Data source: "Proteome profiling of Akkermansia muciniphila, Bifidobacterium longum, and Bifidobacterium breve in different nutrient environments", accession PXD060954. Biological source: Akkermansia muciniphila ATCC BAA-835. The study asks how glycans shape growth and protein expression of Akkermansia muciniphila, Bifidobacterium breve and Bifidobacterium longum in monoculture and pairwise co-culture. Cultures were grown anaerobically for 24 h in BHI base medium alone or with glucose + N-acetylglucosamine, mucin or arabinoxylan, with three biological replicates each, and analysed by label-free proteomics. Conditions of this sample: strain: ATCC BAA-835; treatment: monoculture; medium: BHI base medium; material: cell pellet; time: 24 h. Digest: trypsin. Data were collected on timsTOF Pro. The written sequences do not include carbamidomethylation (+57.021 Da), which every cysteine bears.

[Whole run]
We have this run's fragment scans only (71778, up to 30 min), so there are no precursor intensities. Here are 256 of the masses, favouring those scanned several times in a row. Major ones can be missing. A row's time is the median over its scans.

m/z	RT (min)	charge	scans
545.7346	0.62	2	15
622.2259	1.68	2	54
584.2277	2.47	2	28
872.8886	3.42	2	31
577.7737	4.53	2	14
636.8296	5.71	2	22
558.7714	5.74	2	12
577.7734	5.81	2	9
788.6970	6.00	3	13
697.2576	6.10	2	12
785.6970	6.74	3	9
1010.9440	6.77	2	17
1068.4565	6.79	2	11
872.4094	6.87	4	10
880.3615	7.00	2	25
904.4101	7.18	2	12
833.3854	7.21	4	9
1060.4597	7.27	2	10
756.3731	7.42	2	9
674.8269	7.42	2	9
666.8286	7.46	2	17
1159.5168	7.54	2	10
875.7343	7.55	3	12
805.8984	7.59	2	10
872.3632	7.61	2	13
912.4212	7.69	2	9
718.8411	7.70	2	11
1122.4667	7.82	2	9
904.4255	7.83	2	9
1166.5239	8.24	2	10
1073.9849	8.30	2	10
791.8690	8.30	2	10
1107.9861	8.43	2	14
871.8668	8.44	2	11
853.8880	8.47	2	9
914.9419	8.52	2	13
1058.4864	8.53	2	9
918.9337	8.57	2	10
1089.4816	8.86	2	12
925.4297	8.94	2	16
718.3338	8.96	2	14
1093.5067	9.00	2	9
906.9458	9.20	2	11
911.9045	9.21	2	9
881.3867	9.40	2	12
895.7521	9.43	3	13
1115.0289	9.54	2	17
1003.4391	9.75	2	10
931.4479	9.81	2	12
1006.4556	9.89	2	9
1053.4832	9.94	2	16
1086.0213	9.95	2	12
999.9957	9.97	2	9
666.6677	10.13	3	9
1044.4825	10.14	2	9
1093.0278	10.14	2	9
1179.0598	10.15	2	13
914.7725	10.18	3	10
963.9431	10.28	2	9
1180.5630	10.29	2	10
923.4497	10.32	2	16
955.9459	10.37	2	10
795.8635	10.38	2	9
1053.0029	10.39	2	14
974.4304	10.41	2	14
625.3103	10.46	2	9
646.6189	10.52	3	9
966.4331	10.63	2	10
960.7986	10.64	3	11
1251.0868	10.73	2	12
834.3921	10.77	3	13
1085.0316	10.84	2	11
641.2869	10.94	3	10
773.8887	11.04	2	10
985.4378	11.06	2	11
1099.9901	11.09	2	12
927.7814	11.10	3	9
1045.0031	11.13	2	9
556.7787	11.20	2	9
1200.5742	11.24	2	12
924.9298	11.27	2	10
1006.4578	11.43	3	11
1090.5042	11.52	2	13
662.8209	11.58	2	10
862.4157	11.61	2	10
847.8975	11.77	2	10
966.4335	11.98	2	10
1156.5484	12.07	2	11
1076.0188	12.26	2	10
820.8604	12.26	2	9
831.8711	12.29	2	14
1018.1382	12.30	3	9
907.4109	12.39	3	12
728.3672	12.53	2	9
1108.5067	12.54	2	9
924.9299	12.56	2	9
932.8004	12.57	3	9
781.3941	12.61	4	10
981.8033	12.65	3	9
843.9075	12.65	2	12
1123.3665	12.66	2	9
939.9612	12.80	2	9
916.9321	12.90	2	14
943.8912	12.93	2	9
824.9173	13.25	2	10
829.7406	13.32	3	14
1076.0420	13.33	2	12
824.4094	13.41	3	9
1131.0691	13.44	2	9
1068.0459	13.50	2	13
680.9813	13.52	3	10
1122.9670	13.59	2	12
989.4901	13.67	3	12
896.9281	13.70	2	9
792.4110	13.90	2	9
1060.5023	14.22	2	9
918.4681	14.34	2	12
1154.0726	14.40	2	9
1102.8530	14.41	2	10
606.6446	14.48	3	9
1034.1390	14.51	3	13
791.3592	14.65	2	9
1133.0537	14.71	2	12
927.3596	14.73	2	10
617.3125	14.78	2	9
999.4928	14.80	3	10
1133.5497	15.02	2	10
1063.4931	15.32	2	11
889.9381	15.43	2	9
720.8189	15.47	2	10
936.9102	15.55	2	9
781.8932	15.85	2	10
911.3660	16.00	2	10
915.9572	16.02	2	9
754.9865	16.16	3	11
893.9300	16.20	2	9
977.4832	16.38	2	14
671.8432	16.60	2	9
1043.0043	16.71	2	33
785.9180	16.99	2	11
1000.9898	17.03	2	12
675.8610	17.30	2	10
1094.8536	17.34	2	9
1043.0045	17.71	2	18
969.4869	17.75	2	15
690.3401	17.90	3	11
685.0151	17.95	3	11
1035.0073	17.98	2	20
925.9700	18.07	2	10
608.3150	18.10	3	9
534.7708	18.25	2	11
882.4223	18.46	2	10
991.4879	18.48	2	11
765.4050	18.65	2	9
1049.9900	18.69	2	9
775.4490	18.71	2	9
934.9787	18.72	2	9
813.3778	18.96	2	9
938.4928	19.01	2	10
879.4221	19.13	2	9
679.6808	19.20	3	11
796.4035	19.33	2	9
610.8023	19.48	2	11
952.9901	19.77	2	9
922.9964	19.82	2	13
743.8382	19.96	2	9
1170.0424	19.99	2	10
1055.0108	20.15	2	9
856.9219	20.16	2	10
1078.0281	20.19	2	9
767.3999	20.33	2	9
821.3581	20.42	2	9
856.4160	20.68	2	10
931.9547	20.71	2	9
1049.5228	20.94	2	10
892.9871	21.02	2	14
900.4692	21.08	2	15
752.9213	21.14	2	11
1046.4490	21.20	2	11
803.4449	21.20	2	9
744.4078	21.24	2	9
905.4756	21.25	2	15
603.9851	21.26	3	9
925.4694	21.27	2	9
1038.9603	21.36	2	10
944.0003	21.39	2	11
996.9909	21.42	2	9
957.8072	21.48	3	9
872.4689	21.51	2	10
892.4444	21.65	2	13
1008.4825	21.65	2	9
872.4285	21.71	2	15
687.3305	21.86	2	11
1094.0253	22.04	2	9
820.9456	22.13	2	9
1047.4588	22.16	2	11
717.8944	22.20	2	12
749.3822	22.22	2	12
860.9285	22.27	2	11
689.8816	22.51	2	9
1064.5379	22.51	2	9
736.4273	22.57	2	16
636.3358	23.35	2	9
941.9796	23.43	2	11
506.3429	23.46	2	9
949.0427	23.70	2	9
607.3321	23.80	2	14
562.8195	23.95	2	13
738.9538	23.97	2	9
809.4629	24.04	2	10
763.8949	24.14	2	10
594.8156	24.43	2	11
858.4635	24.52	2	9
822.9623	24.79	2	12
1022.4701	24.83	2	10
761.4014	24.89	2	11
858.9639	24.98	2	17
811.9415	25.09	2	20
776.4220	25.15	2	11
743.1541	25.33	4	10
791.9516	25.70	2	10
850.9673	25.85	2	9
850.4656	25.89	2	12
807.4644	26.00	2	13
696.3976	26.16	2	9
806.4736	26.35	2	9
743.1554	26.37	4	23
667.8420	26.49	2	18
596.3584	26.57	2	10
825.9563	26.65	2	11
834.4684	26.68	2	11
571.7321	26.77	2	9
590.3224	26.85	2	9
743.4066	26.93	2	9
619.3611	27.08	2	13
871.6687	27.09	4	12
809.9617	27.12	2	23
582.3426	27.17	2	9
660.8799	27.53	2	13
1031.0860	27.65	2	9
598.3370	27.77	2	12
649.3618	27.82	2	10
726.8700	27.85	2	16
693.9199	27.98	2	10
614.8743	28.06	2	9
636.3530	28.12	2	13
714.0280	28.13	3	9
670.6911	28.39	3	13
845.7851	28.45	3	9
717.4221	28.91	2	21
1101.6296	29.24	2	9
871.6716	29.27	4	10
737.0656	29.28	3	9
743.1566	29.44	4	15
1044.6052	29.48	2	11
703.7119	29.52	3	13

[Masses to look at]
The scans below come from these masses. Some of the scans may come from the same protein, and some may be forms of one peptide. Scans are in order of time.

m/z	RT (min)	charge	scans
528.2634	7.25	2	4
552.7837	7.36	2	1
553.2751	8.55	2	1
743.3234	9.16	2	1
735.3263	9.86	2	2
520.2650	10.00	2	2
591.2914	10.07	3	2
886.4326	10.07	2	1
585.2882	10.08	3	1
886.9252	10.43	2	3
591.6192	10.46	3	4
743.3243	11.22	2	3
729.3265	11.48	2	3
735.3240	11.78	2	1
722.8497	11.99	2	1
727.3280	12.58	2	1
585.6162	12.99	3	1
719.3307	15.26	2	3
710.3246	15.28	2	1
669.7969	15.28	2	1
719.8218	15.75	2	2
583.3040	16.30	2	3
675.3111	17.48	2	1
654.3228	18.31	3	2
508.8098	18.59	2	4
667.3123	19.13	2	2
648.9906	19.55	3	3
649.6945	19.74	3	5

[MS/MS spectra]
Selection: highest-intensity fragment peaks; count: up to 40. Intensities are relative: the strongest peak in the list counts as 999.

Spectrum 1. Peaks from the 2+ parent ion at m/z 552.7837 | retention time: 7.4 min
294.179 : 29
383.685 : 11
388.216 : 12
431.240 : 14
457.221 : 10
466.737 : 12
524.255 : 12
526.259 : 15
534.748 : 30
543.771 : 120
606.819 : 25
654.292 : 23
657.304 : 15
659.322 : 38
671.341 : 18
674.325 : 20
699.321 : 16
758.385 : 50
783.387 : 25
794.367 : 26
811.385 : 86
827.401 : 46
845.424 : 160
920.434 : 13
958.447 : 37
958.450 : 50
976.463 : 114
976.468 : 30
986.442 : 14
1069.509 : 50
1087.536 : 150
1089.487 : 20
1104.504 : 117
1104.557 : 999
Matched peaks: 294.179 (y_2); 431.240 (y_3); 659.322 (y_5); 758.385 (y_6); 845.424 (y_7); 976.468 (y_8); 674.325 (b_6); 811.385 (b_7); 958.450 (b_8); 827.401 (y_7-H2O); 657.304 (b_6-NH3); 783.387 (a_7); 543.771 (parent-H2O^2); 1104.557 (parent)
Sequences that fit:
1. KMSVNNHFK, near certain
From: Uncharacterized protein (Amuc_1656, B2UM31)

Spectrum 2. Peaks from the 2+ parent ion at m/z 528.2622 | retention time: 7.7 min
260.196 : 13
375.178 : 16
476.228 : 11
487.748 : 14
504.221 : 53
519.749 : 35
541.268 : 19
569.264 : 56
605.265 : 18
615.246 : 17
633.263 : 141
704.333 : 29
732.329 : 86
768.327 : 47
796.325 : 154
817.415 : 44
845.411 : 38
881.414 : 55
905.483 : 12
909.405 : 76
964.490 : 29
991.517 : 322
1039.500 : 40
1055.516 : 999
Matched peaks: 260.196 (y_2); 375.178 (b_3); 504.221 (b_4); 633.263 (b_5); 796.325 (b_6); 909.405 (b_7); 569.264 (b_5-CH4SO); 615.246 (b_5-H2O); 732.329 (b_6-CH4SO); 845.411 (b_7-CH4SO); 476.228 (a_4); 605.265 (a_5); 768.327 (a_6); 881.414 (a_7); 519.749 (parent-NH3^2); 1055.516 (parent)
Sequences that fit:
1. RAM(ox)EEYIK, near certain
From: Uncharacterized protein (Amuc_1656, B2UM31)

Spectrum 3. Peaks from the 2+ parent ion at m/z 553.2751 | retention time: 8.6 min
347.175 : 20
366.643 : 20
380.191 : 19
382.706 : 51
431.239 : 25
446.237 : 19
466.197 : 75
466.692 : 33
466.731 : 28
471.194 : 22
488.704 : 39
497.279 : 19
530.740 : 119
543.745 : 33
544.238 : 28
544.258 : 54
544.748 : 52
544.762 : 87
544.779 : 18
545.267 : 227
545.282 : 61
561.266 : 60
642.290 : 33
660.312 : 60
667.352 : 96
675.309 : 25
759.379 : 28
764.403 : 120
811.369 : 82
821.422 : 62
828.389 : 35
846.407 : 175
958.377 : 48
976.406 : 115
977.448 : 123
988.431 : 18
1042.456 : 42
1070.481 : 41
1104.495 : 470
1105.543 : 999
Against scan 1, the neutral mass is about 0.98 Da heavier. The peaks in common include scan 1's y_3. Moved by the same mass: scan 1's b_6 to 675.309, y_5 to 660.312, y_6 to 759.379, y_7 to 846.407, y_8 to 977.448.
Matched peaks: 431.239 (y_3); 545.282 (y_4); 660.312 (y_5); 759.379 (y_6); 380.191 (y_6^2); 846.407 (y_7); 977.448 (y_8); 347.175 (b_3); 446.237 (b_4); 561.266 (b_5); 675.309 (b_6); 828.389 (y_7-H2O); 544.238 (b_5-NH3); 544.762 (parent-NH3^2); 1105.543 (parent)
Sequences that fit:
1. KMSVN(deam)NHFK, near certain
From: Uncharacterized protein (Amuc_1656, B2UM31)

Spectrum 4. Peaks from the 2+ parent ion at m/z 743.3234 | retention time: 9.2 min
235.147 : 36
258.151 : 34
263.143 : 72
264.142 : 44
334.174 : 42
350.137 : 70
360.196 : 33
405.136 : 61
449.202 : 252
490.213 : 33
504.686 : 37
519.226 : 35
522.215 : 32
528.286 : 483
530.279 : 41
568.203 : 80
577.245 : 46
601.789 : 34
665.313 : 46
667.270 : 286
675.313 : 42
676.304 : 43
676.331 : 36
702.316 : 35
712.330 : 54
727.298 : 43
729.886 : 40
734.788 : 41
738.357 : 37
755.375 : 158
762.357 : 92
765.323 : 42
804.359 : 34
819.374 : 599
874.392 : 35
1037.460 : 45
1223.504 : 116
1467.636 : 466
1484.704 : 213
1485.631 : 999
Matched peaks: 360.196 (y_3); 528.286 (y_5); 675.313 (y_6); 762.357 (y_7); 819.374 (y_8); 1037.460 (y_9); 519.226 (y_9^2); 1223.504 (y_11); 263.143 (b_2); 334.174 (b_3); 449.202 (b_4); 667.270 (b_5); 755.375 (y_8-CH4SO); 235.147 (a_2); 1485.631 (parent); 405.136 (int(ADW(diox))); 568.203 (int(YADW(diox)))
Sequences that fit:
1. VYADW(diox)GSM(ox)PANAR, very likely
From: Uncharacterized protein (Amuc_1656, B2UM31)

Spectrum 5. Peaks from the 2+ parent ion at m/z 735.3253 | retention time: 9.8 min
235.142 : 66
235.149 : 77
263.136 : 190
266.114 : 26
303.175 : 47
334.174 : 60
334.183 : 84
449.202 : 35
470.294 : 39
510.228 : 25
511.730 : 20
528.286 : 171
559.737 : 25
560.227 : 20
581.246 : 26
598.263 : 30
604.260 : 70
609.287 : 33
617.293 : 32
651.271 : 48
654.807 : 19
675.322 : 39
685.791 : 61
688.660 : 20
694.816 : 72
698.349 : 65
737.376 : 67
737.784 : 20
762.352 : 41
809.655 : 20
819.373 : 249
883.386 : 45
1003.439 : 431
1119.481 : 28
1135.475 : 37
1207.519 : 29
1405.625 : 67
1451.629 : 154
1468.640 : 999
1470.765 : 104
Against scan 4, this peptide measures about 16.00 Da lighter. The peaks in common include that scan's b_2, b_3, b_4, y_5, y_6, y_7 and y_8. Shifted by that mass: that scan's b_5 to 651.271, y_11 to 1207.519.
Matched peaks: 528.286 (y_5); 675.322 (y_6); 762.352 (y_7); 819.373 (y_8); 1207.519 (y_11); 604.260 (y_11^2); 685.791 (y_12^2); 263.136 (b_2); 334.174 (b_3); 449.202 (b_4); 651.271 (b_5); 1003.439 (y_9-H2O); 559.737 (y_10-H2O^2); 560.227 (y_10-NH3^2); 235.142 (a_2)
Sequences that fit:
1. VYADW(ox)GSM(ox)PANAR, very likely
From: Uncharacterized protein (Amuc_1656, B2UM31)

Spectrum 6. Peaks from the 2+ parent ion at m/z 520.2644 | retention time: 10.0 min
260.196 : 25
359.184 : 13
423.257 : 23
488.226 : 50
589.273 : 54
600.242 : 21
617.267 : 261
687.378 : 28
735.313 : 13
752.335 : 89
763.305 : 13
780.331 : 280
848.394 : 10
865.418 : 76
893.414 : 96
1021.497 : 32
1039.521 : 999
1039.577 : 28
Against scan 2, this peptide measures about 16.00 Da lighter. Shared peaks include scan 2's y_2. Shifted by that mass: scan 2's b_3 to 359.184, b_4 to 488.226, b_5 to 617.267, b_6 to 780.331, b_7 to 893.414.
Matched peaks: 260.196 (y_2); 423.257 (y_3); 359.184 (b_3); 488.226 (b_4); 617.267 (b_5); 780.331 (b_6); 893.414 (b_7); 600.242 (b_5-NH3); 763.305 (b_6-NH3); 589.273 (a_5); 752.335 (a_6); 865.418 (a_7); 1039.521 (parent)
Sequences that fit:
1. RAMEEYIK, near certain
From: Uncharacterized protein (Amuc_1656, B2UM31)

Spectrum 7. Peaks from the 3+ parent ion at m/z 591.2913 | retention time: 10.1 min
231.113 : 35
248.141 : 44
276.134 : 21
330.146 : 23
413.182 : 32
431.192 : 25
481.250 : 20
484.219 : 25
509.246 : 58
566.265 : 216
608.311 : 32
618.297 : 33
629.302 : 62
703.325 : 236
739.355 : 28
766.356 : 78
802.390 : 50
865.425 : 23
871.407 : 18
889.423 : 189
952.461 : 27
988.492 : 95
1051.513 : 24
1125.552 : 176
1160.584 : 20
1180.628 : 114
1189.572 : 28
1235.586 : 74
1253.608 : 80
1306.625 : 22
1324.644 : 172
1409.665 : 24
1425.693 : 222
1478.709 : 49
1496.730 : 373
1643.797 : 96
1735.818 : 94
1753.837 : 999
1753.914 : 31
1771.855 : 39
Matched peaks: 509.246 (y_4); 566.265 (y_5); 703.325 (y_6); 802.390 (y_7); 889.423 (y_8); 988.492 (y_9); 1125.552 (y_10); 1253.608 (y_11); 1324.644 (y_12); 1425.693 (y_13); 1496.730 (y_14); 1643.797 (y_15); 276.134 (b_2); 871.407 (y_8-H2O); 618.297 (y_11-H2O^2); 1306.625 (y_12-H2O); 1478.709 (y_14-H2O); 330.146 (b_3-NH3); 431.192 (b_4-NH3); 629.302 (b_6-H2O); 766.356 (b_7-H2O); 865.425 (b_8-H2O); 952.461 (b_9-H2O); 1189.572 (b_11-NH3); 1409.665 (b_13-NH3); 248.141 (a_2); 1771.855 (parent)
Sequences that fit:
1. QFATAQHVSVHGYNGR, near certain
From: Uncharacterized protein (Amuc_1656, B2UM31)

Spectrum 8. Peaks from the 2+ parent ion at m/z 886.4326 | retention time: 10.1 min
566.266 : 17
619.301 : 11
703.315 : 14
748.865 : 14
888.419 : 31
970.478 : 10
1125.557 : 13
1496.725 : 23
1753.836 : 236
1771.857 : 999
Same neutral mass as scan 7, at another charge and at about the same time. The peaks in common include that scan's y_5, y_6, y_10 and y_14.
Matched peaks: 566.266 (y_5); 703.315 (y_6); 1125.557 (y_10); 1496.725 (y_14); 748.865 (y_14^2); 970.478 (b_9); 1771.857 (parent)
Sequences that fit:
1. QFATAQHVSVHGYNGR, very likely
From: Uncharacterized protein (Amuc_1656, B2UM31)

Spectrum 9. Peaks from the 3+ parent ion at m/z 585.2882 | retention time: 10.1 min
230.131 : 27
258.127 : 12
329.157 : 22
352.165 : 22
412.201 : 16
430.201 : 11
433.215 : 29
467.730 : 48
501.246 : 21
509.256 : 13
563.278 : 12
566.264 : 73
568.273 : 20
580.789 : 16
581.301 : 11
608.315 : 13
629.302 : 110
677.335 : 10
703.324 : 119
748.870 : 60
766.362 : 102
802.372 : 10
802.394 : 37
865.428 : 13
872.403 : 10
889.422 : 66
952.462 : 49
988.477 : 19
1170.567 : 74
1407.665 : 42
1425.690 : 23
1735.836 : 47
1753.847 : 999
Matched peaks: -
Sequences that fit: no peptide assigned

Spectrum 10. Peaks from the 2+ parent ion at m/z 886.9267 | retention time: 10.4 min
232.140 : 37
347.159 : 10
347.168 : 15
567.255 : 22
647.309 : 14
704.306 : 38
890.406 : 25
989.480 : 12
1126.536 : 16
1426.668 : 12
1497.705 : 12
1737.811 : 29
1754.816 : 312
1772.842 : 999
Compared with scan 7, this peptide measures about 0.99 Da heavier. Shifted by that mass: that scan's y_5 to 567.255, y_6 to 704.306, y_8 to 890.406, y_9 to 989.480, y_10 to 1126.536.
Matched peaks: 232.140 (y_2); 567.255 (y_5); 704.306 (y_6); 890.406 (y_8); 989.480 (y_9); 1126.536 (y_10); 1497.705 (y_14); 347.168 (b_3); 647.309 (b_6); 1426.668 (b_13); 1772.842 (parent)
Sequences that fit:
1. QFATAQHVSVHGYN(deam)GR, likely
From: Uncharacterized protein (Amuc_1656, B2UM31), if the peptide is right

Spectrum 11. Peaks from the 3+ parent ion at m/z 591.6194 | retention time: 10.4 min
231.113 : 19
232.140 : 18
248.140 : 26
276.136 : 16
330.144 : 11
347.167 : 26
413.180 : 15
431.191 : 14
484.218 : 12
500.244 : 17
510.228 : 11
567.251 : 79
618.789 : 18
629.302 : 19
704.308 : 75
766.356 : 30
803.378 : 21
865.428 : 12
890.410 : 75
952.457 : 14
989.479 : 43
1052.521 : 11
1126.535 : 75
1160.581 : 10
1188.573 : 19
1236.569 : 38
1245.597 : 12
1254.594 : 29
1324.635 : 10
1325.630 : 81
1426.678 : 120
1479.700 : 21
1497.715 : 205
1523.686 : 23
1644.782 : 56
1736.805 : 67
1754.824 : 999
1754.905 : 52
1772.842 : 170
Against scan 7, the neutral mass is about 0.98 Da heavier. The peaks in common include scan 7's b_2. Moved by the same mass: scan 7's y_4 to 510.228, y_5 to 567.251, y_6 to 704.308, y_7 to 803.378, y_8 to 890.410.
Matched peaks: 232.140 (y_2); 510.228 (y_4); 567.251 (y_5); 704.308 (y_6); 803.378 (y_7); 890.410 (y_8); 989.479 (y_9); 1126.535 (y_10); 1254.594 (y_11); 1325.630 (y_12); 1497.715 (y_14); 1644.782 (y_15); 276.136 (b_2); 347.167 (b_3); 1426.678 (b_13); 618.789 (y_11-H2O^2); 1479.700 (y_14-H2O); 330.144 (b_3-NH3); 431.191 (b_4-NH3); 629.302 (b_6-H2O); 766.356 (b_7-H2O); 865.428 (b_8-H2O); 952.457 (b_9-H2O); 1052.521 (b_10-NH3); 1523.686 (b_14-H2O); 248.140 (a_2); 1772.842 (parent)
Sequences that fit:
1. QFATAQHVSVHGYN(deam)GR, very likely
From: Uncharacterized protein (Amuc_1656, B2UM31)

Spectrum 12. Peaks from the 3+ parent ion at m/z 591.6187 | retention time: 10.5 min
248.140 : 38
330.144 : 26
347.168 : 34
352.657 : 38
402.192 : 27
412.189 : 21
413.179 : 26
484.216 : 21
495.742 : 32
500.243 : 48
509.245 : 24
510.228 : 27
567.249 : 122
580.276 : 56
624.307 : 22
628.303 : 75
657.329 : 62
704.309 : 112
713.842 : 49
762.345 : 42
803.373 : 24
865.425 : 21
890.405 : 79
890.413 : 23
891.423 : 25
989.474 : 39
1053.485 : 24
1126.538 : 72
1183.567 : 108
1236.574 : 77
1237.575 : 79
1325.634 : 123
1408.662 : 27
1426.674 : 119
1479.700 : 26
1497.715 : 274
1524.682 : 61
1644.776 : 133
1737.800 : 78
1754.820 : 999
The same precursor as scan 11 and at about the same time. The peaks in common include that scan's y_6, y_7, y_8, y_9, y_10, y_12, y_14 and y_15.
Matched peaks: 510.228 (y_4); 567.249 (y_5); 704.309 (y_6); 352.657 (y_6^2); 803.373 (y_7); 402.192 (y_7^2); 890.413 (y_8); 989.474 (y_9); 1126.538 (y_10); 1325.634 (y_12); 1497.715 (y_14); 1644.776 (y_15); 347.168 (b_3); 1426.674 (b_13); 713.842 (b_13^2); 1236.574 (y_11-H2O); 1237.575 (y_11-NH3); 1479.700 (y_14-H2O); 330.144 (b_3-NH3); 865.425 (b_8-H2O); 1408.662 (b_13-H2O); 1524.682 (b_14-NH3); 762.345 (b_14-H2O^2); 248.140 (a_2); 891.423 (y_8 iso1)
Sequences that fit:
1. QFATAQHVSVHGYN(deam)GR, likely
From: Uncharacterized protein (Amuc_1656, B2UM31), if the peptide is right

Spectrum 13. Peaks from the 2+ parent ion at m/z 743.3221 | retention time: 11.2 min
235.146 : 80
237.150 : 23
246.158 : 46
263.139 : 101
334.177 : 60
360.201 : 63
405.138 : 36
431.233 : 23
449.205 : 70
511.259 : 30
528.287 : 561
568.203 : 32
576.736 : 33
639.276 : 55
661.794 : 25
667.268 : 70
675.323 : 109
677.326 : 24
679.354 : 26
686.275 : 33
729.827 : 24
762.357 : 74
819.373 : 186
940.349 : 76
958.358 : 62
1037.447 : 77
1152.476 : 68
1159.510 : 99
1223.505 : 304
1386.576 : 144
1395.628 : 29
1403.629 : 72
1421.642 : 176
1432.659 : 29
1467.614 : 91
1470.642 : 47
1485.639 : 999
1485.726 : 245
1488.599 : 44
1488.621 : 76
The same precursor as scan 4, but 2 min later. Shared peaks include scan 4's b_5, y_3, y_5, y_6, y_7, y_8, y_9 and y_11.
Matched peaks: 246.158 (y_2); 360.201 (y_3); 431.233 (y_4); 528.287 (y_5); 675.323 (y_6); 762.357 (y_7); 819.373 (y_8); 1037.447 (y_9); 1152.476 (y_10); 576.736 (y_10^2); 1223.505 (y_11); 1386.576 (y_12); 263.139 (b_2); 334.177 (b_3); 449.205 (b_4); 667.268 (b_5); 958.358 (b_8); 511.259 (y_5-NH3); 1159.510 (y_11-CH4SO); 940.349 (b_8-H2O); 235.146 (a_2); 639.276 (a_5); 1485.639 (parent); 405.138 (int(ADW(diox))); 568.203 (int(YADW(diox)))
Sequences that fit:
1. VYADW(diox)GSM(ox)PANAR, very likely
From: Uncharacterized protein (Amuc_1656, B2UM31)

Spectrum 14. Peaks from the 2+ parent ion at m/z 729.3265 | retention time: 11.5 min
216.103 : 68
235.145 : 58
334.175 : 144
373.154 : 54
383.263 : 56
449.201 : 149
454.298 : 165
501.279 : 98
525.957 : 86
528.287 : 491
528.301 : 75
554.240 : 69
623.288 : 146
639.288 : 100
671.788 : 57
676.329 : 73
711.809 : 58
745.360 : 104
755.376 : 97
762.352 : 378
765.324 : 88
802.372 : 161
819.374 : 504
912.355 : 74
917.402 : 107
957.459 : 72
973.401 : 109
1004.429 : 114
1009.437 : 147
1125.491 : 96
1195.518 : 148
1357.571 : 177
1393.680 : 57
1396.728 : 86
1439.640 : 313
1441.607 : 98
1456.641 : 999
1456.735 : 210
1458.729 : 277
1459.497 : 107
Compared with scan 5, this peptide measures about 12.00 Da lighter. Shared peaks include scan 5's b_3, b_4, y_5, y_7 and y_8. Moved by the same mass: that scan's y_11 to 1195.518.
Matched peaks: 528.287 (y_5); 762.352 (y_7); 819.374 (y_8); 1009.437 (y_9); 1195.518 (y_11); 334.175 (b_3); 449.201 (b_4); 755.376 (y_8-CH4SO); 765.324 (b_7-H2O); 912.355 (b_8-H2O); 235.145 (a_2)
Sequences that fit:
1. VYADW(kyn)GSM(ox)PANAR, very likely
From: Uncharacterized protein (Amuc_1656, B2UM31)

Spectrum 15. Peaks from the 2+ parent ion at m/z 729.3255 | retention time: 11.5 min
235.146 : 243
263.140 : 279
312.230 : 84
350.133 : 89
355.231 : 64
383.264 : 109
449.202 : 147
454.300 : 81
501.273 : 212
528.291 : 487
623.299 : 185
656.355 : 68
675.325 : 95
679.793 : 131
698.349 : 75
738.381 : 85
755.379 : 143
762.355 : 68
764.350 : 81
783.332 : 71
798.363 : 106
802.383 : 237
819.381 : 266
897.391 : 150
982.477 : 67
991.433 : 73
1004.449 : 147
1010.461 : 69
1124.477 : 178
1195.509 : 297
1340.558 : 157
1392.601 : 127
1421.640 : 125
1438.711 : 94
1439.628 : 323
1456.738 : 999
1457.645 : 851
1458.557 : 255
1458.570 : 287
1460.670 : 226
Same precursor as scan 14 and at about the same time. Recurring here: that scan's b_4, y_5, y_7, y_8 and y_11.
Matched peaks: 528.291 (y_5); 675.325 (y_6); 762.355 (y_7); 819.381 (y_8); 1124.477 (y_10); 1195.509 (y_11); 679.793 (y_12^2); 263.140 (b_2); 449.202 (b_4); 783.332 (b_7); 755.379 (y_8-CH4SO); 991.433 (y_9-H2O); 1340.558 (y_12-H2O); 235.146 (a_2); 1457.645 (parent); 350.133 (int(YAD))
Sequences that fit:
1. VYADW(kyn)GSM(ox)PANAR, very likely
From: Uncharacterized protein (Amuc_1656, B2UM31)

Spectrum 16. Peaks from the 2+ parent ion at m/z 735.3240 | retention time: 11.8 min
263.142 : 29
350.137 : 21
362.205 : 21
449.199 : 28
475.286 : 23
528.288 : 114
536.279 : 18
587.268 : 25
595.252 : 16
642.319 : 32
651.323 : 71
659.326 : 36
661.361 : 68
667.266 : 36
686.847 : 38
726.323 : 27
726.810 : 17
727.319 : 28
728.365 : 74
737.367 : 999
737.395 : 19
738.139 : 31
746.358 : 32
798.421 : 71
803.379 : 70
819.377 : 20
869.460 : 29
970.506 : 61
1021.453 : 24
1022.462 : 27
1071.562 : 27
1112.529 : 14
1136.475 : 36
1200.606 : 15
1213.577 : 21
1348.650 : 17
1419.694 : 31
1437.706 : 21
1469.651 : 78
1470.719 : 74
Relative to scan 13, the neutral mass is about 16.00 Da lighter. Recurring here: that scan's b_2, b_4, b_5 and y_5. Moved by the same mass: that scan's y_6 to 659.326, y_7 to 746.358, y_8 to 803.379, y_9 to 1021.453, y_10 to 1136.475.
Matched peaks: 528.288 (y_5); 659.326 (y_6); 746.358 (y_7); 803.379 (y_8); 1021.453 (y_9); 1136.475 (y_10); 263.142 (b_2); 449.199 (b_4); 667.266 (b_5); 595.252 (y_11-H2O^2); 726.323 (parent-H2O^2); 726.810 (parent-NH3^2); 1022.462 (y_9 iso1)
Sequences that fit:
1. VYADW(diox)GSMPANAR, very likely
From: Uncharacterized protein (Amuc_1656, B2UM31)

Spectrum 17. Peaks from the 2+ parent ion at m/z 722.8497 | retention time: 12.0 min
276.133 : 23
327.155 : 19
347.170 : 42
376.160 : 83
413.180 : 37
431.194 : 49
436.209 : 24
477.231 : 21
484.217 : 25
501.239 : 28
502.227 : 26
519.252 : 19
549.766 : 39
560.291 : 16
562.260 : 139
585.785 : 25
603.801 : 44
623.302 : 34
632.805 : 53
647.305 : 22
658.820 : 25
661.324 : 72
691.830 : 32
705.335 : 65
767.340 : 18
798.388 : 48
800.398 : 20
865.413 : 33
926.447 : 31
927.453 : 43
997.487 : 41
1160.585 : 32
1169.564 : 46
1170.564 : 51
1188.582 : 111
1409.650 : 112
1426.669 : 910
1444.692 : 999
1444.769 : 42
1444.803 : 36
Compared with scan 8, the neutral mass is about 327.17 Da lighter. Moved by the same mass: scan 8's y_6 to 376.160 (y_3 here), y_10 to 798.388 (y_7 here), y_14 to 1169.564 (y_11 here).
Matched peaks: 376.160 (y_3); 562.260 (y_5); 661.324 (y_6); 798.388 (y_7); 926.447 (y_8); 997.487 (y_9); 549.766 (y_10^2); 1169.564 (y_11); 658.820 (y_12^2); 276.133 (b_2); 347.170 (b_3); 519.252 (b_5); 647.305 (b_6); 603.801 (b_11^2); 431.194 (b_4-NH3); 501.239 (b_5-H2O); 502.227 (b_5-NH3); 767.340 (b_7-NH3); 477.231 (b_9-NH3^2); 1188.582 (b_11-H2O); 623.302 (b_12-H2O^2); 1444.692 (parent); 1170.564 (y_11 iso1)
Sequences that fit:
1. QFATAQHVSVHGY, near certain
From: Uncharacterized protein (Amuc_1656, B2UM31)

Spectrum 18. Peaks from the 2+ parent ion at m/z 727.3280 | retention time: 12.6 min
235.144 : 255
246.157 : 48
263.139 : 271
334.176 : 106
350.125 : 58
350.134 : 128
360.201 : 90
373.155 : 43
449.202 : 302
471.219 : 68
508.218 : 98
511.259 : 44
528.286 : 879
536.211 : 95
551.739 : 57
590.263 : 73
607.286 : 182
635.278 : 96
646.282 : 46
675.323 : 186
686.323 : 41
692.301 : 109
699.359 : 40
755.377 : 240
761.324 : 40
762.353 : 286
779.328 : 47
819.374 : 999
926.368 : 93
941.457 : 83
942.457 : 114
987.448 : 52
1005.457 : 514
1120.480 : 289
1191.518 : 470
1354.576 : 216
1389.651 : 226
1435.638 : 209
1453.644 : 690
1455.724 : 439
Relative to scan 5, this peptide measures about 15.99 Da lighter. The peaks in common include that scan's b_2, b_3, b_4, y_5, y_6, y_7 and y_8. Shifted by that mass: that scan's b_5 to 635.278, y_11 to 1191.518.
Matched peaks: 246.157 (y_2); 360.201 (y_3); 528.286 (y_5); 675.323 (y_6); 762.353 (y_7); 819.374 (y_8); 1005.457 (y_9); 1120.480 (y_10); 1191.518 (y_11); 1354.576 (y_12); 263.139 (b_2); 334.176 (b_3); 449.202 (b_4); 635.278 (b_5); 692.301 (b_6); 779.328 (b_7); 926.368 (b_8); 511.259 (y_5-NH3); 755.377 (y_8-CH4SO); 941.457 (y_9-CH4SO); 987.448 (y_9-H2O); 551.739 (y_10-H2O^2); 761.324 (b_7-H2O); 235.144 (a_2); 607.286 (a_5); 1453.644 (parent); 350.134 (int(YAD)); 536.211 (int(YADW))
Sequences that fit:
1. VYADWGSM(ox)PANAR, near certain
From: Uncharacterized protein (Amuc_1656, B2UM31)

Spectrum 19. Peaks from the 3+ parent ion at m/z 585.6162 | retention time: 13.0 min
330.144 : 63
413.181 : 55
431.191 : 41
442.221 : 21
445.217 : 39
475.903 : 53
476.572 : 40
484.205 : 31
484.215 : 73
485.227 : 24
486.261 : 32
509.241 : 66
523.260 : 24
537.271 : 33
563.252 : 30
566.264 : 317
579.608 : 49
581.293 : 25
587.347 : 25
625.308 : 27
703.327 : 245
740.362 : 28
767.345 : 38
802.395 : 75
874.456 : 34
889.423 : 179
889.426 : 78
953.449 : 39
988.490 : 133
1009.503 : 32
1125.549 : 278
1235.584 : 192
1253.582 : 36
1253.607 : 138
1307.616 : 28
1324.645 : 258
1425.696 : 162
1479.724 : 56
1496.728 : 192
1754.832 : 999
Compared with scan 8, the neutral mass is about 17.02 Da lighter. Shared peaks include that scan's y_5, y_6, y_10 and y_14. Shifted by that mass: scan 8's b_9 to 953.449.
Matched peaks: 509.241 (y_4); 566.264 (y_5); 703.327 (y_6); 802.395 (y_7); 889.426 (y_8); 445.217 (y_8^2); 988.490 (y_9); 1125.549 (y_10); 1253.607 (y_11); 1324.645 (y_12); 1425.696 (y_13); 475.903 (y_13^3); 1496.728 (y_14); 330.144 (b_3); 431.191 (b_4); 767.345 (b_7); 953.449 (b_9); 1235.584 (y_11-H2O); 1307.616 (y_12-NH3); 1479.724 (y_14-NH3); 740.362 (y_14-NH3^2); 413.181 (b_4-H2O); 484.215 (b_5-H2O); 579.608 (parent-H2O^3); 1754.832 (parent)
Sequences that fit:
1. (pyro)-QFATAQHVSVHGYNGR, near certain
From: Uncharacterized protein (Amuc_1656, B2UM31)

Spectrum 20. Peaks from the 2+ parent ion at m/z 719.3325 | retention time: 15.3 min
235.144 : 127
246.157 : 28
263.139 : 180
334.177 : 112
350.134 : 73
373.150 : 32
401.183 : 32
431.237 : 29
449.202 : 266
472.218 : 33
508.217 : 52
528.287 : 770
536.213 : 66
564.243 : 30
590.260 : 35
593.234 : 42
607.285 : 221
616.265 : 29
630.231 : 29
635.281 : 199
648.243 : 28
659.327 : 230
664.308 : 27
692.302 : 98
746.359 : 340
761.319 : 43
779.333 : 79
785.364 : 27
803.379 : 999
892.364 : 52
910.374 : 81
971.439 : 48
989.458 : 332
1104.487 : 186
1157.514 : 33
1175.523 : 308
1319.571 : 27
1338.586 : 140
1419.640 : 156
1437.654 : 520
Compared with scan 18, the neutral mass is about 15.99 Da lighter. Shared peaks include that scan's b_2, b_3, b_4, b_5, b_6, b_7, y_2 and y_5. Moved by the same mass: that scan's b_8 to 910.374, y_6 to 659.327, y_7 to 746.359, y_8 to 803.379, y_9 to 989.458.
Matched peaks: 246.157 (y_2); 431.237 (y_4); 528.287 (y_5); 659.327 (y_6); 746.359 (y_7); 803.379 (y_8); 989.458 (y_9); 1104.487 (y_10); 1175.523 (y_11); 1338.586 (y_12); 263.139 (b_2); 334.177 (b_3); 449.202 (b_4); 635.281 (b_5); 692.302 (b_6); 779.333 (b_7); 910.374 (b_8); 785.364 (y_8-H2O); 1157.514 (y_11-H2O); 761.319 (b_7-H2O); 892.364 (b_8-H2O); 235.144 (a_2); 607.285 (a_5); 664.308 (a_6); 1437.654 (parent); 350.134 (int(YAD)); 373.150 (int(ADW)); 536.213 (int(YADW))
Sequences that fit:
1. VYADWGSMPANAR, near certain
From: Uncharacterized protein (Amuc_1656, B2UM31)

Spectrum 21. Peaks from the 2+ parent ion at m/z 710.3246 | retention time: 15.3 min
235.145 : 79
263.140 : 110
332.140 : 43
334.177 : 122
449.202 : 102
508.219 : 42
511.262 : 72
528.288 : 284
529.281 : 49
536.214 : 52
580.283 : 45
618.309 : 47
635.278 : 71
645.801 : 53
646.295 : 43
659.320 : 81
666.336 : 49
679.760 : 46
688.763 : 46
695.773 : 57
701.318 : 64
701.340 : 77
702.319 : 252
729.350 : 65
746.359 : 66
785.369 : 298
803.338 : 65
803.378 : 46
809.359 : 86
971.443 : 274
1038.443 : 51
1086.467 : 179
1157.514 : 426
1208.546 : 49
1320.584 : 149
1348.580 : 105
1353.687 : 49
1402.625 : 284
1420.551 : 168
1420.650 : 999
Relative to scan 20, this peptide measures about 18.02 Da lighter. Shared peaks include scan 20's b_2, b_3, b_4, b_5, y_5 and y_6. Shifted by that mass: that scan's y_8 to 785.369, y_9 to 971.443, y_10 to 1086.467, y_11 to 1157.514, y_12 to 1320.584.
Matched peaks: 528.288 (y_5); 659.320 (y_6); 785.369 (y_8); 971.443 (y_9); 1086.467 (y_10); 1157.514 (y_11); 1320.584 (y_12); 263.140 (b_2); 334.177 (b_3); 449.202 (b_4); 635.278 (b_5); 511.262 (y_5-NH3); 235.145 (a_2); 701.318 (parent-H2O^2); 536.214 (int(YADW))
Sequences that fit:
1. VYADWGS(-h2o)MPANAR, toss-up
From: Uncharacterized protein (Amuc_1656, B2UM31), if the peptide is right

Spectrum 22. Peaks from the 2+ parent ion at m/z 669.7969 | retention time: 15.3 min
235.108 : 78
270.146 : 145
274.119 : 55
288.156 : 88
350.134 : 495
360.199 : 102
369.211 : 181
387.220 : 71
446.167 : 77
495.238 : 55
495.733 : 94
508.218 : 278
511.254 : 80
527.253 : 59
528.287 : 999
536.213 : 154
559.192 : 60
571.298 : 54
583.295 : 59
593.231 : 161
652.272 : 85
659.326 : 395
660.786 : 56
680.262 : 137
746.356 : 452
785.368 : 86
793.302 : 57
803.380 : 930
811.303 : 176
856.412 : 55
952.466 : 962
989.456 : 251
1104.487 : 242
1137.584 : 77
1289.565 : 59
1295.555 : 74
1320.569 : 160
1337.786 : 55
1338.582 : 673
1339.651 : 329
Relative to scan 20, the neutral mass is about 99.07 Da lighter. The peaks in common include scan 20's y_5, y_6, y_7, y_8, y_9 and y_10. Moved by the same mass: scan 20's b_3 to 235.108 (b_2 here), b_4 to 350.134 (b_3 here), b_5 to 536.213 (b_4 here), b_6 to 593.231 (b_5 here), b_7 to 680.262 (b_6 here).
Matched peaks: 360.199 (y_3); 528.287 (y_5); 659.326 (y_6); 746.356 (y_7); 803.380 (y_8); 989.456 (y_9); 495.238 (y_9^2); 1104.487 (y_10); 235.108 (b_2); 350.134 (b_3); 536.213 (b_4); 593.231 (b_5); 680.262 (b_6); 811.303 (b_7); 511.254 (y_5-NH3); 785.368 (y_8-H2O); 793.302 (b_7-H2O); 508.218 (a_4); 652.272 (a_6); 660.786 (parent-H2O^2); 1338.582 (parent); 446.167 (int(DWGS))
Sequences that fit:
1. YADWGSMPANAR, near certain
From: Uncharacterized protein (Amuc_1656, B2UM31)

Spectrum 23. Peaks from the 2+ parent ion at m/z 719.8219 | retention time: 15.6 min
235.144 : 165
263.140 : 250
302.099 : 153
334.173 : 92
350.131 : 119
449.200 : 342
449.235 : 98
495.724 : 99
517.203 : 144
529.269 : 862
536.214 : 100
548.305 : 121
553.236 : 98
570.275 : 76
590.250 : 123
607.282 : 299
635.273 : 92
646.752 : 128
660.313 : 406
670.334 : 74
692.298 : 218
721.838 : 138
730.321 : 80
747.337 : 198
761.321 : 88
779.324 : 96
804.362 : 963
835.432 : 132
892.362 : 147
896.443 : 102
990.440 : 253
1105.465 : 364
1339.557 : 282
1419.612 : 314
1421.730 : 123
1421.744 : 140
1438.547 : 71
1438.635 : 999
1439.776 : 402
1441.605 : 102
Compared with scan 20, this peptide measures about 0.98 Da heavier. The peaks in common include scan 20's b_2, b_3, b_4, b_5, b_6 and b_7. Moved by the same mass: scan 20's y_5 to 529.269, y_6 to 660.313, y_7 to 747.337, y_8 to 804.362, y_9 to 990.440.
Matched peaks: 529.269 (y_5); 660.313 (y_6); 747.337 (y_7); 804.362 (y_8); 990.440 (y_9); 495.724 (y_9^2); 1105.465 (y_10); 553.236 (y_10^2); 1339.557 (y_12); 263.140 (b_2); 334.173 (b_3); 449.200 (b_4); 635.273 (b_5); 692.298 (b_6); 779.324 (b_7); 730.321 (y_7-NH3); 761.321 (b_7-H2O); 892.362 (b_8-H2O); 235.144 (a_2); 607.282 (a_5); 1438.635 (parent); 350.131 (int(YAD))
Sequences that fit:
1. VYADWGSMPAN(deam)AR, very likely
From: Uncharacterized protein (Amuc_1656, B2UM31)

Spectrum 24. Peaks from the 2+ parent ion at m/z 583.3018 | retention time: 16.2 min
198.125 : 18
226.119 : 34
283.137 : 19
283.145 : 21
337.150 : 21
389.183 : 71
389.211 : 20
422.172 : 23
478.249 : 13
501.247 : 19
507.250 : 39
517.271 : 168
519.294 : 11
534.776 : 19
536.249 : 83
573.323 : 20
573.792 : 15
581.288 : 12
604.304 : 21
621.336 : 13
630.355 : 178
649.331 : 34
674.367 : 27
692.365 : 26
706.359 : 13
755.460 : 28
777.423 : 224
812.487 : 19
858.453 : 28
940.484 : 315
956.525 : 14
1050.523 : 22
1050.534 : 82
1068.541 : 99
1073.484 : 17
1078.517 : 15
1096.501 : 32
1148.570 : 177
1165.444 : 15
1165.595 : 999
Matched peaks: 389.211 (y_3); 517.271 (y_4); 630.355 (y_5); 777.423 (y_6); 940.484 (y_7); 1068.541 (y_8); 534.776 (y_8^2); 226.119 (b_2); 389.183 (b_3); 536.249 (b_4); 649.331 (b_5); 1050.534 (y_8-H2O); 858.453 (b_7-H2O); 198.125 (a_2); 621.336 (a_5); 1165.595 (parent)
Sequences that fit:
1. PQYFIQVDR, near certain
From: Uncharacterized protein (Amuc_1656, B2UM31)

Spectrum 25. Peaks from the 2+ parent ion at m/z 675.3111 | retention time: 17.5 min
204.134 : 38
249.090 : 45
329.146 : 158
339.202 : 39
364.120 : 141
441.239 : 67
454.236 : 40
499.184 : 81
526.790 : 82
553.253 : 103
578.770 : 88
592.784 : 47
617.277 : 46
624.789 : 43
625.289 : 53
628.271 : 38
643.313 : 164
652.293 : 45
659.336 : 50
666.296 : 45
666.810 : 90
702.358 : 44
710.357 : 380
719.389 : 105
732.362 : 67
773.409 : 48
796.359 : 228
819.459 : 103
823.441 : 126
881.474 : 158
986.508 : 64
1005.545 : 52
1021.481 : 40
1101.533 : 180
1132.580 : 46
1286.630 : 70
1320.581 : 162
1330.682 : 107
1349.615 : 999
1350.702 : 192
Matched peaks: 329.146 (y_2); 710.357 (y_5); 823.441 (y_6); 986.508 (y_7); 1101.533 (y_8); 624.789 (y_9^2); 249.090 (b_2); 364.120 (b_3); 796.359 (b_6); 1021.481 (b_8); 592.784 (b_9^2); 732.362 (b_6-CH4SO); 643.313 (parent-CH4SO^2); 666.296 (parent-H2O^2); 666.810 (parent-NH3^2); 1349.615 (parent); 625.289 (y_9^2 iso1)
Sequences that fit:
1. TM(ox)DYIRPQYF, near certain
From: Uncharacterized protein (Amuc_1656, B2UM31)

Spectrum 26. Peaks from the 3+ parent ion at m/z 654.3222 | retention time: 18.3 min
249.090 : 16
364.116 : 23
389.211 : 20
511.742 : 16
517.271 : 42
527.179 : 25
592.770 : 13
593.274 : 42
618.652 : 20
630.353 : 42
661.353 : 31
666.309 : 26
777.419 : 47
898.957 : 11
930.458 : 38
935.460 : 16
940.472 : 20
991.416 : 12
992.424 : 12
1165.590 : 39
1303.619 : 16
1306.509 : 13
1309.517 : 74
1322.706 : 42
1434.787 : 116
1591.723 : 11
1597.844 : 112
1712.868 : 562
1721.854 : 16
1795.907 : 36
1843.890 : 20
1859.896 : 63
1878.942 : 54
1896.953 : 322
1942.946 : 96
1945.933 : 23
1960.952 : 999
Relative to scan 25, the neutral mass is about 611.34 Da heavier. The peaks in common include that scan's b_2, b_3 and b_9^2. Shifted by that mass, divided by the ion's charge: scan 25's y_2 to 940.472 (y_7 here), y_6 to 1434.787 (y_11 here), y_7 to 1597.844 (y_12 here), y_8 to 1712.868 (y_13 here), y_9^2 to 930.458 (y_14^2 here).
Matched peaks: 389.211 (y_3); 517.271 (y_4); 630.353 (y_5); 777.419 (y_6); 940.472 (y_7); 1165.590 (y_9); 661.353 (y_10^2); 1434.787 (y_11); 1597.844 (y_12); 1712.868 (y_13); 1859.896 (y_14); 930.458 (y_14^2); 249.090 (b_2); 364.116 (b_3); 527.179 (b_4); 592.770 (b_9^2); 666.309 (b_10^2); 1795.907 (y_14-CH4SO); 1960.952 (parent)
Sequences that fit:
1. TM(ox)DYIRPQYFIQVDR, near certain
From: Uncharacterized protein (Amuc_1656, B2UM31)

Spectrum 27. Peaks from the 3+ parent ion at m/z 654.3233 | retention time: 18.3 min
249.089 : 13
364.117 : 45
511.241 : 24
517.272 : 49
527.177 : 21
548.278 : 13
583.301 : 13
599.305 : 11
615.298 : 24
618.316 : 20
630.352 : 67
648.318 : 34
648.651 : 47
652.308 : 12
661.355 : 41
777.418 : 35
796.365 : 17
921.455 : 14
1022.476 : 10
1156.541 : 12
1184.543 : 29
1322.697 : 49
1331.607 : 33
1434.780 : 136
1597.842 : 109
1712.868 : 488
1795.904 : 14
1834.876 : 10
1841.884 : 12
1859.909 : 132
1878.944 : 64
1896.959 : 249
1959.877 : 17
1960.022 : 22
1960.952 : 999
The same precursor as scan 26 and at about the same time. Shared peaks include scan 26's y_4, y_5, y_6, y_10^2, y_11, y_12, y_13 and y_14.
Matched peaks: 517.272 (y_4); 630.352 (y_5); 777.418 (y_6); 583.301 (y_9^2); 661.355 (y_10^2); 1434.780 (y_11); 1597.842 (y_12); 1712.868 (y_13); 1859.909 (y_14); 249.089 (b_2); 364.117 (b_3); 527.177 (b_4); 796.365 (b_6); 511.241 (b_8^2); 1184.543 (b_9); 1331.607 (b_10); 1795.904 (y_14-CH4SO); 1841.884 (y_14-H2O); 921.455 (y_14-H2O^2); 1156.541 (a_9); 648.318 (parent-H2O^3); 648.651 (parent-NH3^3); 1960.952 (parent); 548.278 (int(DYIR))
Sequences that fit:
1. TM(ox)DYIRPQYFIQVDR, near certain
From: Uncharacterized protein (Amuc_1656, B2UM31)

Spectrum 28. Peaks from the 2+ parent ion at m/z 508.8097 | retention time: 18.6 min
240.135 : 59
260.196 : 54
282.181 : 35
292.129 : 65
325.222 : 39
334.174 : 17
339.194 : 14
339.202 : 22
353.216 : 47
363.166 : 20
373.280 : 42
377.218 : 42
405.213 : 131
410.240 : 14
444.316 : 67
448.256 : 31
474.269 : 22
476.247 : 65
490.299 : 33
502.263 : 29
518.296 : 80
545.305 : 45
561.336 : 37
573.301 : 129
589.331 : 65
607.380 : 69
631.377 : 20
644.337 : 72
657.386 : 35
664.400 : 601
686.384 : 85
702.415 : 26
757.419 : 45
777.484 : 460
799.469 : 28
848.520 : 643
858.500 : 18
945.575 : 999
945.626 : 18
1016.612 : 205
Matched peaks: 260.196 (y_2); 373.280 (y_3); 444.316 (y_4); 607.380 (y_5); 664.400 (y_6); 777.484 (y_7); 848.520 (y_8); 945.575 (y_9); 240.135 (b_3); 353.216 (b_4); 410.240 (b_5); 573.301 (b_6); 644.337 (b_7); 757.419 (b_8); 325.222 (a_4); 545.305 (a_6); 1016.612 (parent); 282.181 (int(PAL)); 292.129 (int(GYA)); 334.174 (int(LGY)); 339.202 (int(PALG)); 405.213 (int(ALGY)); 502.263 (int(PALGY))
Sequences that fit:
1. APALGYAILK, near certain
From: Uncharacterized protein (Amuc_1656, B2UM31)

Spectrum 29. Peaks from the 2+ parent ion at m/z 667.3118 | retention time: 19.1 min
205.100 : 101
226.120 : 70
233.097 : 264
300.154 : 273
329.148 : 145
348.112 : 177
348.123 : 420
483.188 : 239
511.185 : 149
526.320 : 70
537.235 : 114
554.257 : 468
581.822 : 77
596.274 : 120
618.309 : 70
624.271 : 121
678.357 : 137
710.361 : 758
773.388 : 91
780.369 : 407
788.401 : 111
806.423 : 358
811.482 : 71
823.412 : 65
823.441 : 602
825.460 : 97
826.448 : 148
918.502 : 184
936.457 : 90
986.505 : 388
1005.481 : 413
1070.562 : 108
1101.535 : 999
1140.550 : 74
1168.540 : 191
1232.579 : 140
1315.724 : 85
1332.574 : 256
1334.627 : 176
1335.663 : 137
Against scan 25, this peptide measures about 16.00 Da lighter. Recurring here: that scan's y_2, y_5, y_6, y_7 and y_8. Moved by the same mass: that scan's b_2 to 233.097, b_3 to 348.123, b_6 to 780.369, b_8 to 1005.481.
Matched peaks: 329.148 (y_2); 554.257 (y_4); 710.361 (y_5); 823.441 (y_6); 986.505 (y_7); 1101.535 (y_8); 1232.579 (y_9); 233.097 (b_2); 348.123 (b_3); 511.185 (b_4); 624.271 (b_5); 780.369 (b_6); 1005.481 (b_8); 1168.540 (b_9); 537.235 (y_4-NH3); 806.423 (y_6-NH3); 205.100 (a_2); 483.188 (a_4); 596.274 (a_5); 1140.550 (a_9); 226.120 (int(PQ))
Sequences that fit:
1. TMDYIRPQYF, near certain
From: Uncharacterized protein (Amuc_1656, B2UM31)

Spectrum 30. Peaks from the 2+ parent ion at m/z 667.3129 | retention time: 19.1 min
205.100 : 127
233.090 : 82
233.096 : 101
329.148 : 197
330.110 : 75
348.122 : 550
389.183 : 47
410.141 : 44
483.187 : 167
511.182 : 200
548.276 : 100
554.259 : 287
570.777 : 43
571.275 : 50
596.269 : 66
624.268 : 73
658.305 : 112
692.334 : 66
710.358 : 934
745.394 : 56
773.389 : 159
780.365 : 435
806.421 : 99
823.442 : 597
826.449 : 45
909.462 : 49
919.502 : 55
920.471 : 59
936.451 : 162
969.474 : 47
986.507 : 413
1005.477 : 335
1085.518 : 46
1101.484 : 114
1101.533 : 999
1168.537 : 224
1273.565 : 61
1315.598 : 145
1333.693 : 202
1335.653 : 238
The same precursor as scan 29 and at about the same time. The peaks in common include that scan's b_8, b_9, y_2, y_4, y_5, y_6, y_7 and y_8.
Matched peaks: 329.148 (y_2); 554.259 (y_4); 710.358 (y_5); 823.442 (y_6); 986.507 (y_7); 1101.533 (y_8); 233.096 (b_2); 348.122 (b_3); 511.182 (b_4); 624.268 (b_5); 780.365 (b_6); 1005.477 (b_8); 1168.537 (b_9); 806.421 (y_6-NH3); 969.474 (y_7-NH3); 330.110 (b_3-H2O); 205.100 (a_2); 483.187 (a_4); 596.269 (a_5); 658.305 (parent-H2O^2); 389.183 (int(PQY)); 548.276 (int(DYIR))
Sequences that fit:
1. TMDYIRPQYF, near certain
From: Uncharacterized protein (Amuc_1656, B2UM31)

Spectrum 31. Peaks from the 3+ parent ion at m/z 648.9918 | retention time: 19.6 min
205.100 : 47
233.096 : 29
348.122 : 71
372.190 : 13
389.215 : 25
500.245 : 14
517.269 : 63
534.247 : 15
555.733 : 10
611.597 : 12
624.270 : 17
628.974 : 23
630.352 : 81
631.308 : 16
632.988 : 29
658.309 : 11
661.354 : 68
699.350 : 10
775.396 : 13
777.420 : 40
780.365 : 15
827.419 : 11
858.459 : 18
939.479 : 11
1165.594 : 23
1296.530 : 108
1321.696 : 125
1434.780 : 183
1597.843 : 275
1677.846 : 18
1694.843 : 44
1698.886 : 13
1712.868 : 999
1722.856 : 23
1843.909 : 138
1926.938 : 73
Relative to scan 26, the neutral mass is about 15.99 Da lighter. Shared peaks include scan 26's y_4, y_5, y_6, y_9, y_10^2, y_11, y_12 and y_13. Moved by the same mass, divided by the ion's charge: scan 26's b_2 to 233.096, b_3 to 348.122, b_10^2 to 658.309, y_14 to 1843.909.
Matched peaks: 389.215 (y_3); 517.269 (y_4); 630.352 (y_5); 777.420 (y_6); 1165.594 (y_9); 1321.696 (y_10); 661.354 (y_10^2); 1434.780 (y_11); 1597.843 (y_12); 1712.868 (y_13); 1843.909 (y_14); 233.096 (b_2); 348.122 (b_3); 624.270 (b_5); 780.365 (b_6); 658.309 (b_10^2); 372.190 (y_3-NH3); 500.245 (y_4-NH3); 1694.843 (y_13-H2O); 205.100 (a_2)
Sequences that fit:
1. TMDYIRPQYFIQVDR, near certain
From: Uncharacterized protein (Amuc_1656, B2UM31)

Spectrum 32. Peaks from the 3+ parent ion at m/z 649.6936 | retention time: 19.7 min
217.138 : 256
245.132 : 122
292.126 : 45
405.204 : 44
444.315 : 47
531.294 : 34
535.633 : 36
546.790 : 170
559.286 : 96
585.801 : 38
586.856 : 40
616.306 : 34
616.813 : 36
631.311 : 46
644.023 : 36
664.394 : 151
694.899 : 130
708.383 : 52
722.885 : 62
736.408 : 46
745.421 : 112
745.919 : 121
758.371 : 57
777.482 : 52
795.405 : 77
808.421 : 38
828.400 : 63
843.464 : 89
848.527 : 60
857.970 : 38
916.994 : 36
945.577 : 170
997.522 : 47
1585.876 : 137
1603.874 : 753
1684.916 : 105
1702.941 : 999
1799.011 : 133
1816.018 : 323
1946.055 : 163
Relative to scan 28, the neutral mass is about 930.45 Da heavier. Recurring here: scan 28's y_4, y_6, y_7, y_8 and y_9.
Matched peaks: 444.315 (y_4); 664.394 (y_6); 777.482 (y_7); 848.527 (y_8); 945.577 (y_9); 586.856 (y_11^2); 694.899 (y_13^2); 745.421 (y_14^2); 1603.874 (y_15); 1702.941 (y_16); 1816.018 (y_17); 245.132 (b_2); 559.286 (b_5); 585.801 (b_11^2); 736.408 (y_14-H2O^2); 1585.876 (y_15-H2O); 1684.916 (y_16-H2O); 843.464 (y_16-NH3^2); 1799.011 (y_17-NH3); 217.138 (a_2); 531.294 (a_5); 644.023 (parent-NH3^3); 292.126 (int(GYA)); 745.919 (y_14^2 iso1)
Sequences that fit:
1. MLVNTTDRAPALGYAILK, near certain
From: Uncharacterized protein (Amuc_1656, B2UM31)

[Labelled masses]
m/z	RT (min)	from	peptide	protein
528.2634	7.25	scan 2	RAM(ox)EEYIK	Uncharacterized protein (B2UM31)
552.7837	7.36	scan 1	KMSVNNHFK	Uncharacterized protein (B2UM31)
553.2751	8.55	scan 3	KMSVN(deam)NHFK	Uncharacterized protein (B2UM31)
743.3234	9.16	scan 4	VYADW(diox)GSM(ox)PANAR	Uncharacterized protein (B2UM31)
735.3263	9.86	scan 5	VYADW(ox)GSM(ox)PANAR	Uncharacterized protein (B2UM31)
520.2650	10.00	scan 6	RAMEEYIK	Uncharacterized protein (B2UM31)
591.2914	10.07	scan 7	QFATAQHVSVHGYNGR	Uncharacterized protein (B2UM31)
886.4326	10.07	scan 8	QFATAQHVSVHGYNGR	Uncharacterized protein (B2UM31)
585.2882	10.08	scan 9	no label	-
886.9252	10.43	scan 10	QFATAQHVSVHGYN(deam)GR (uncertain)	Uncharacterized protein (B2UM31), if the peptide is right
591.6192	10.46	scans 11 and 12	QFATAQHVSVHGYN(deam)GR	Uncharacterized protein (B2UM31)
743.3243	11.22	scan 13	VYADW(diox)GSM(ox)PANAR	Uncharacterized protein (B2UM31)
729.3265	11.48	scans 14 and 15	VYADW(kyn)GSM(ox)PANAR	Uncharacterized protein (B2UM31)
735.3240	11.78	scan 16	VYADW(diox)GSMPANAR	Uncharacterized protein (B2UM31)
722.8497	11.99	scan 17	QFATAQHVSVHGY	Uncharacterized protein (B2UM31)
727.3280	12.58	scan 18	VYADWGSM(ox)PANAR	Uncharacterized protein (B2UM31)
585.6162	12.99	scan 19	(pyro)-QFATAQHVSVHGYNGR	Uncharacterized protein (B2UM31)
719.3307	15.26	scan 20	VYADWGSMPANAR	Uncharacterized protein (B2UM31)
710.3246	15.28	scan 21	VYADWGS(-h2o)MPANAR (uncertain)	Uncharacterized protein (B2UM31), if the peptide is right
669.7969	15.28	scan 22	YADWGSMPANAR	Uncharacterized protein (B2UM31)
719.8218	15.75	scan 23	VYADWGSMPAN(deam)AR	Uncharacterized protein (B2UM31)
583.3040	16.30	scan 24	PQYFIQVDR	Uncharacterized protein (B2UM31)
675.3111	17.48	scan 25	TM(ox)DYIRPQYF	Uncharacterized protein (B2UM31)
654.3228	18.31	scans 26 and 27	TM(ox)DYIRPQYFIQVDR	Uncharacterized protein (B2UM31)
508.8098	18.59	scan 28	APALGYAILK	Uncharacterized protein (B2UM31)
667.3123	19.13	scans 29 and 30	TMDYIRPQYF	Uncharacterized protein (B2UM31)
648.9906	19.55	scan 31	TMDYIRPQYFIQVDR	Uncharacterized protein (B2UM31)
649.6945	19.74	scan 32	MLVNTTDRAPALGYAILK	Uncharacterized protein (B2UM31)

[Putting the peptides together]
- Scans 1, 2, 3, 4, 5, 6, 7, 8, 11, 13, 14, 15, 16, 17, 18, 19, 20, 22, 23, 24, 25, 26, 27, 28, 29, 30, 31 and 32: 11 peptides of Uncharacterized protein (Amuc_1656, B2UM31). These scans cover residues 52-67, 74-94, 100-114 and 141-167 of its 263 residues. Scans 10, 12 and 21 may belong here too.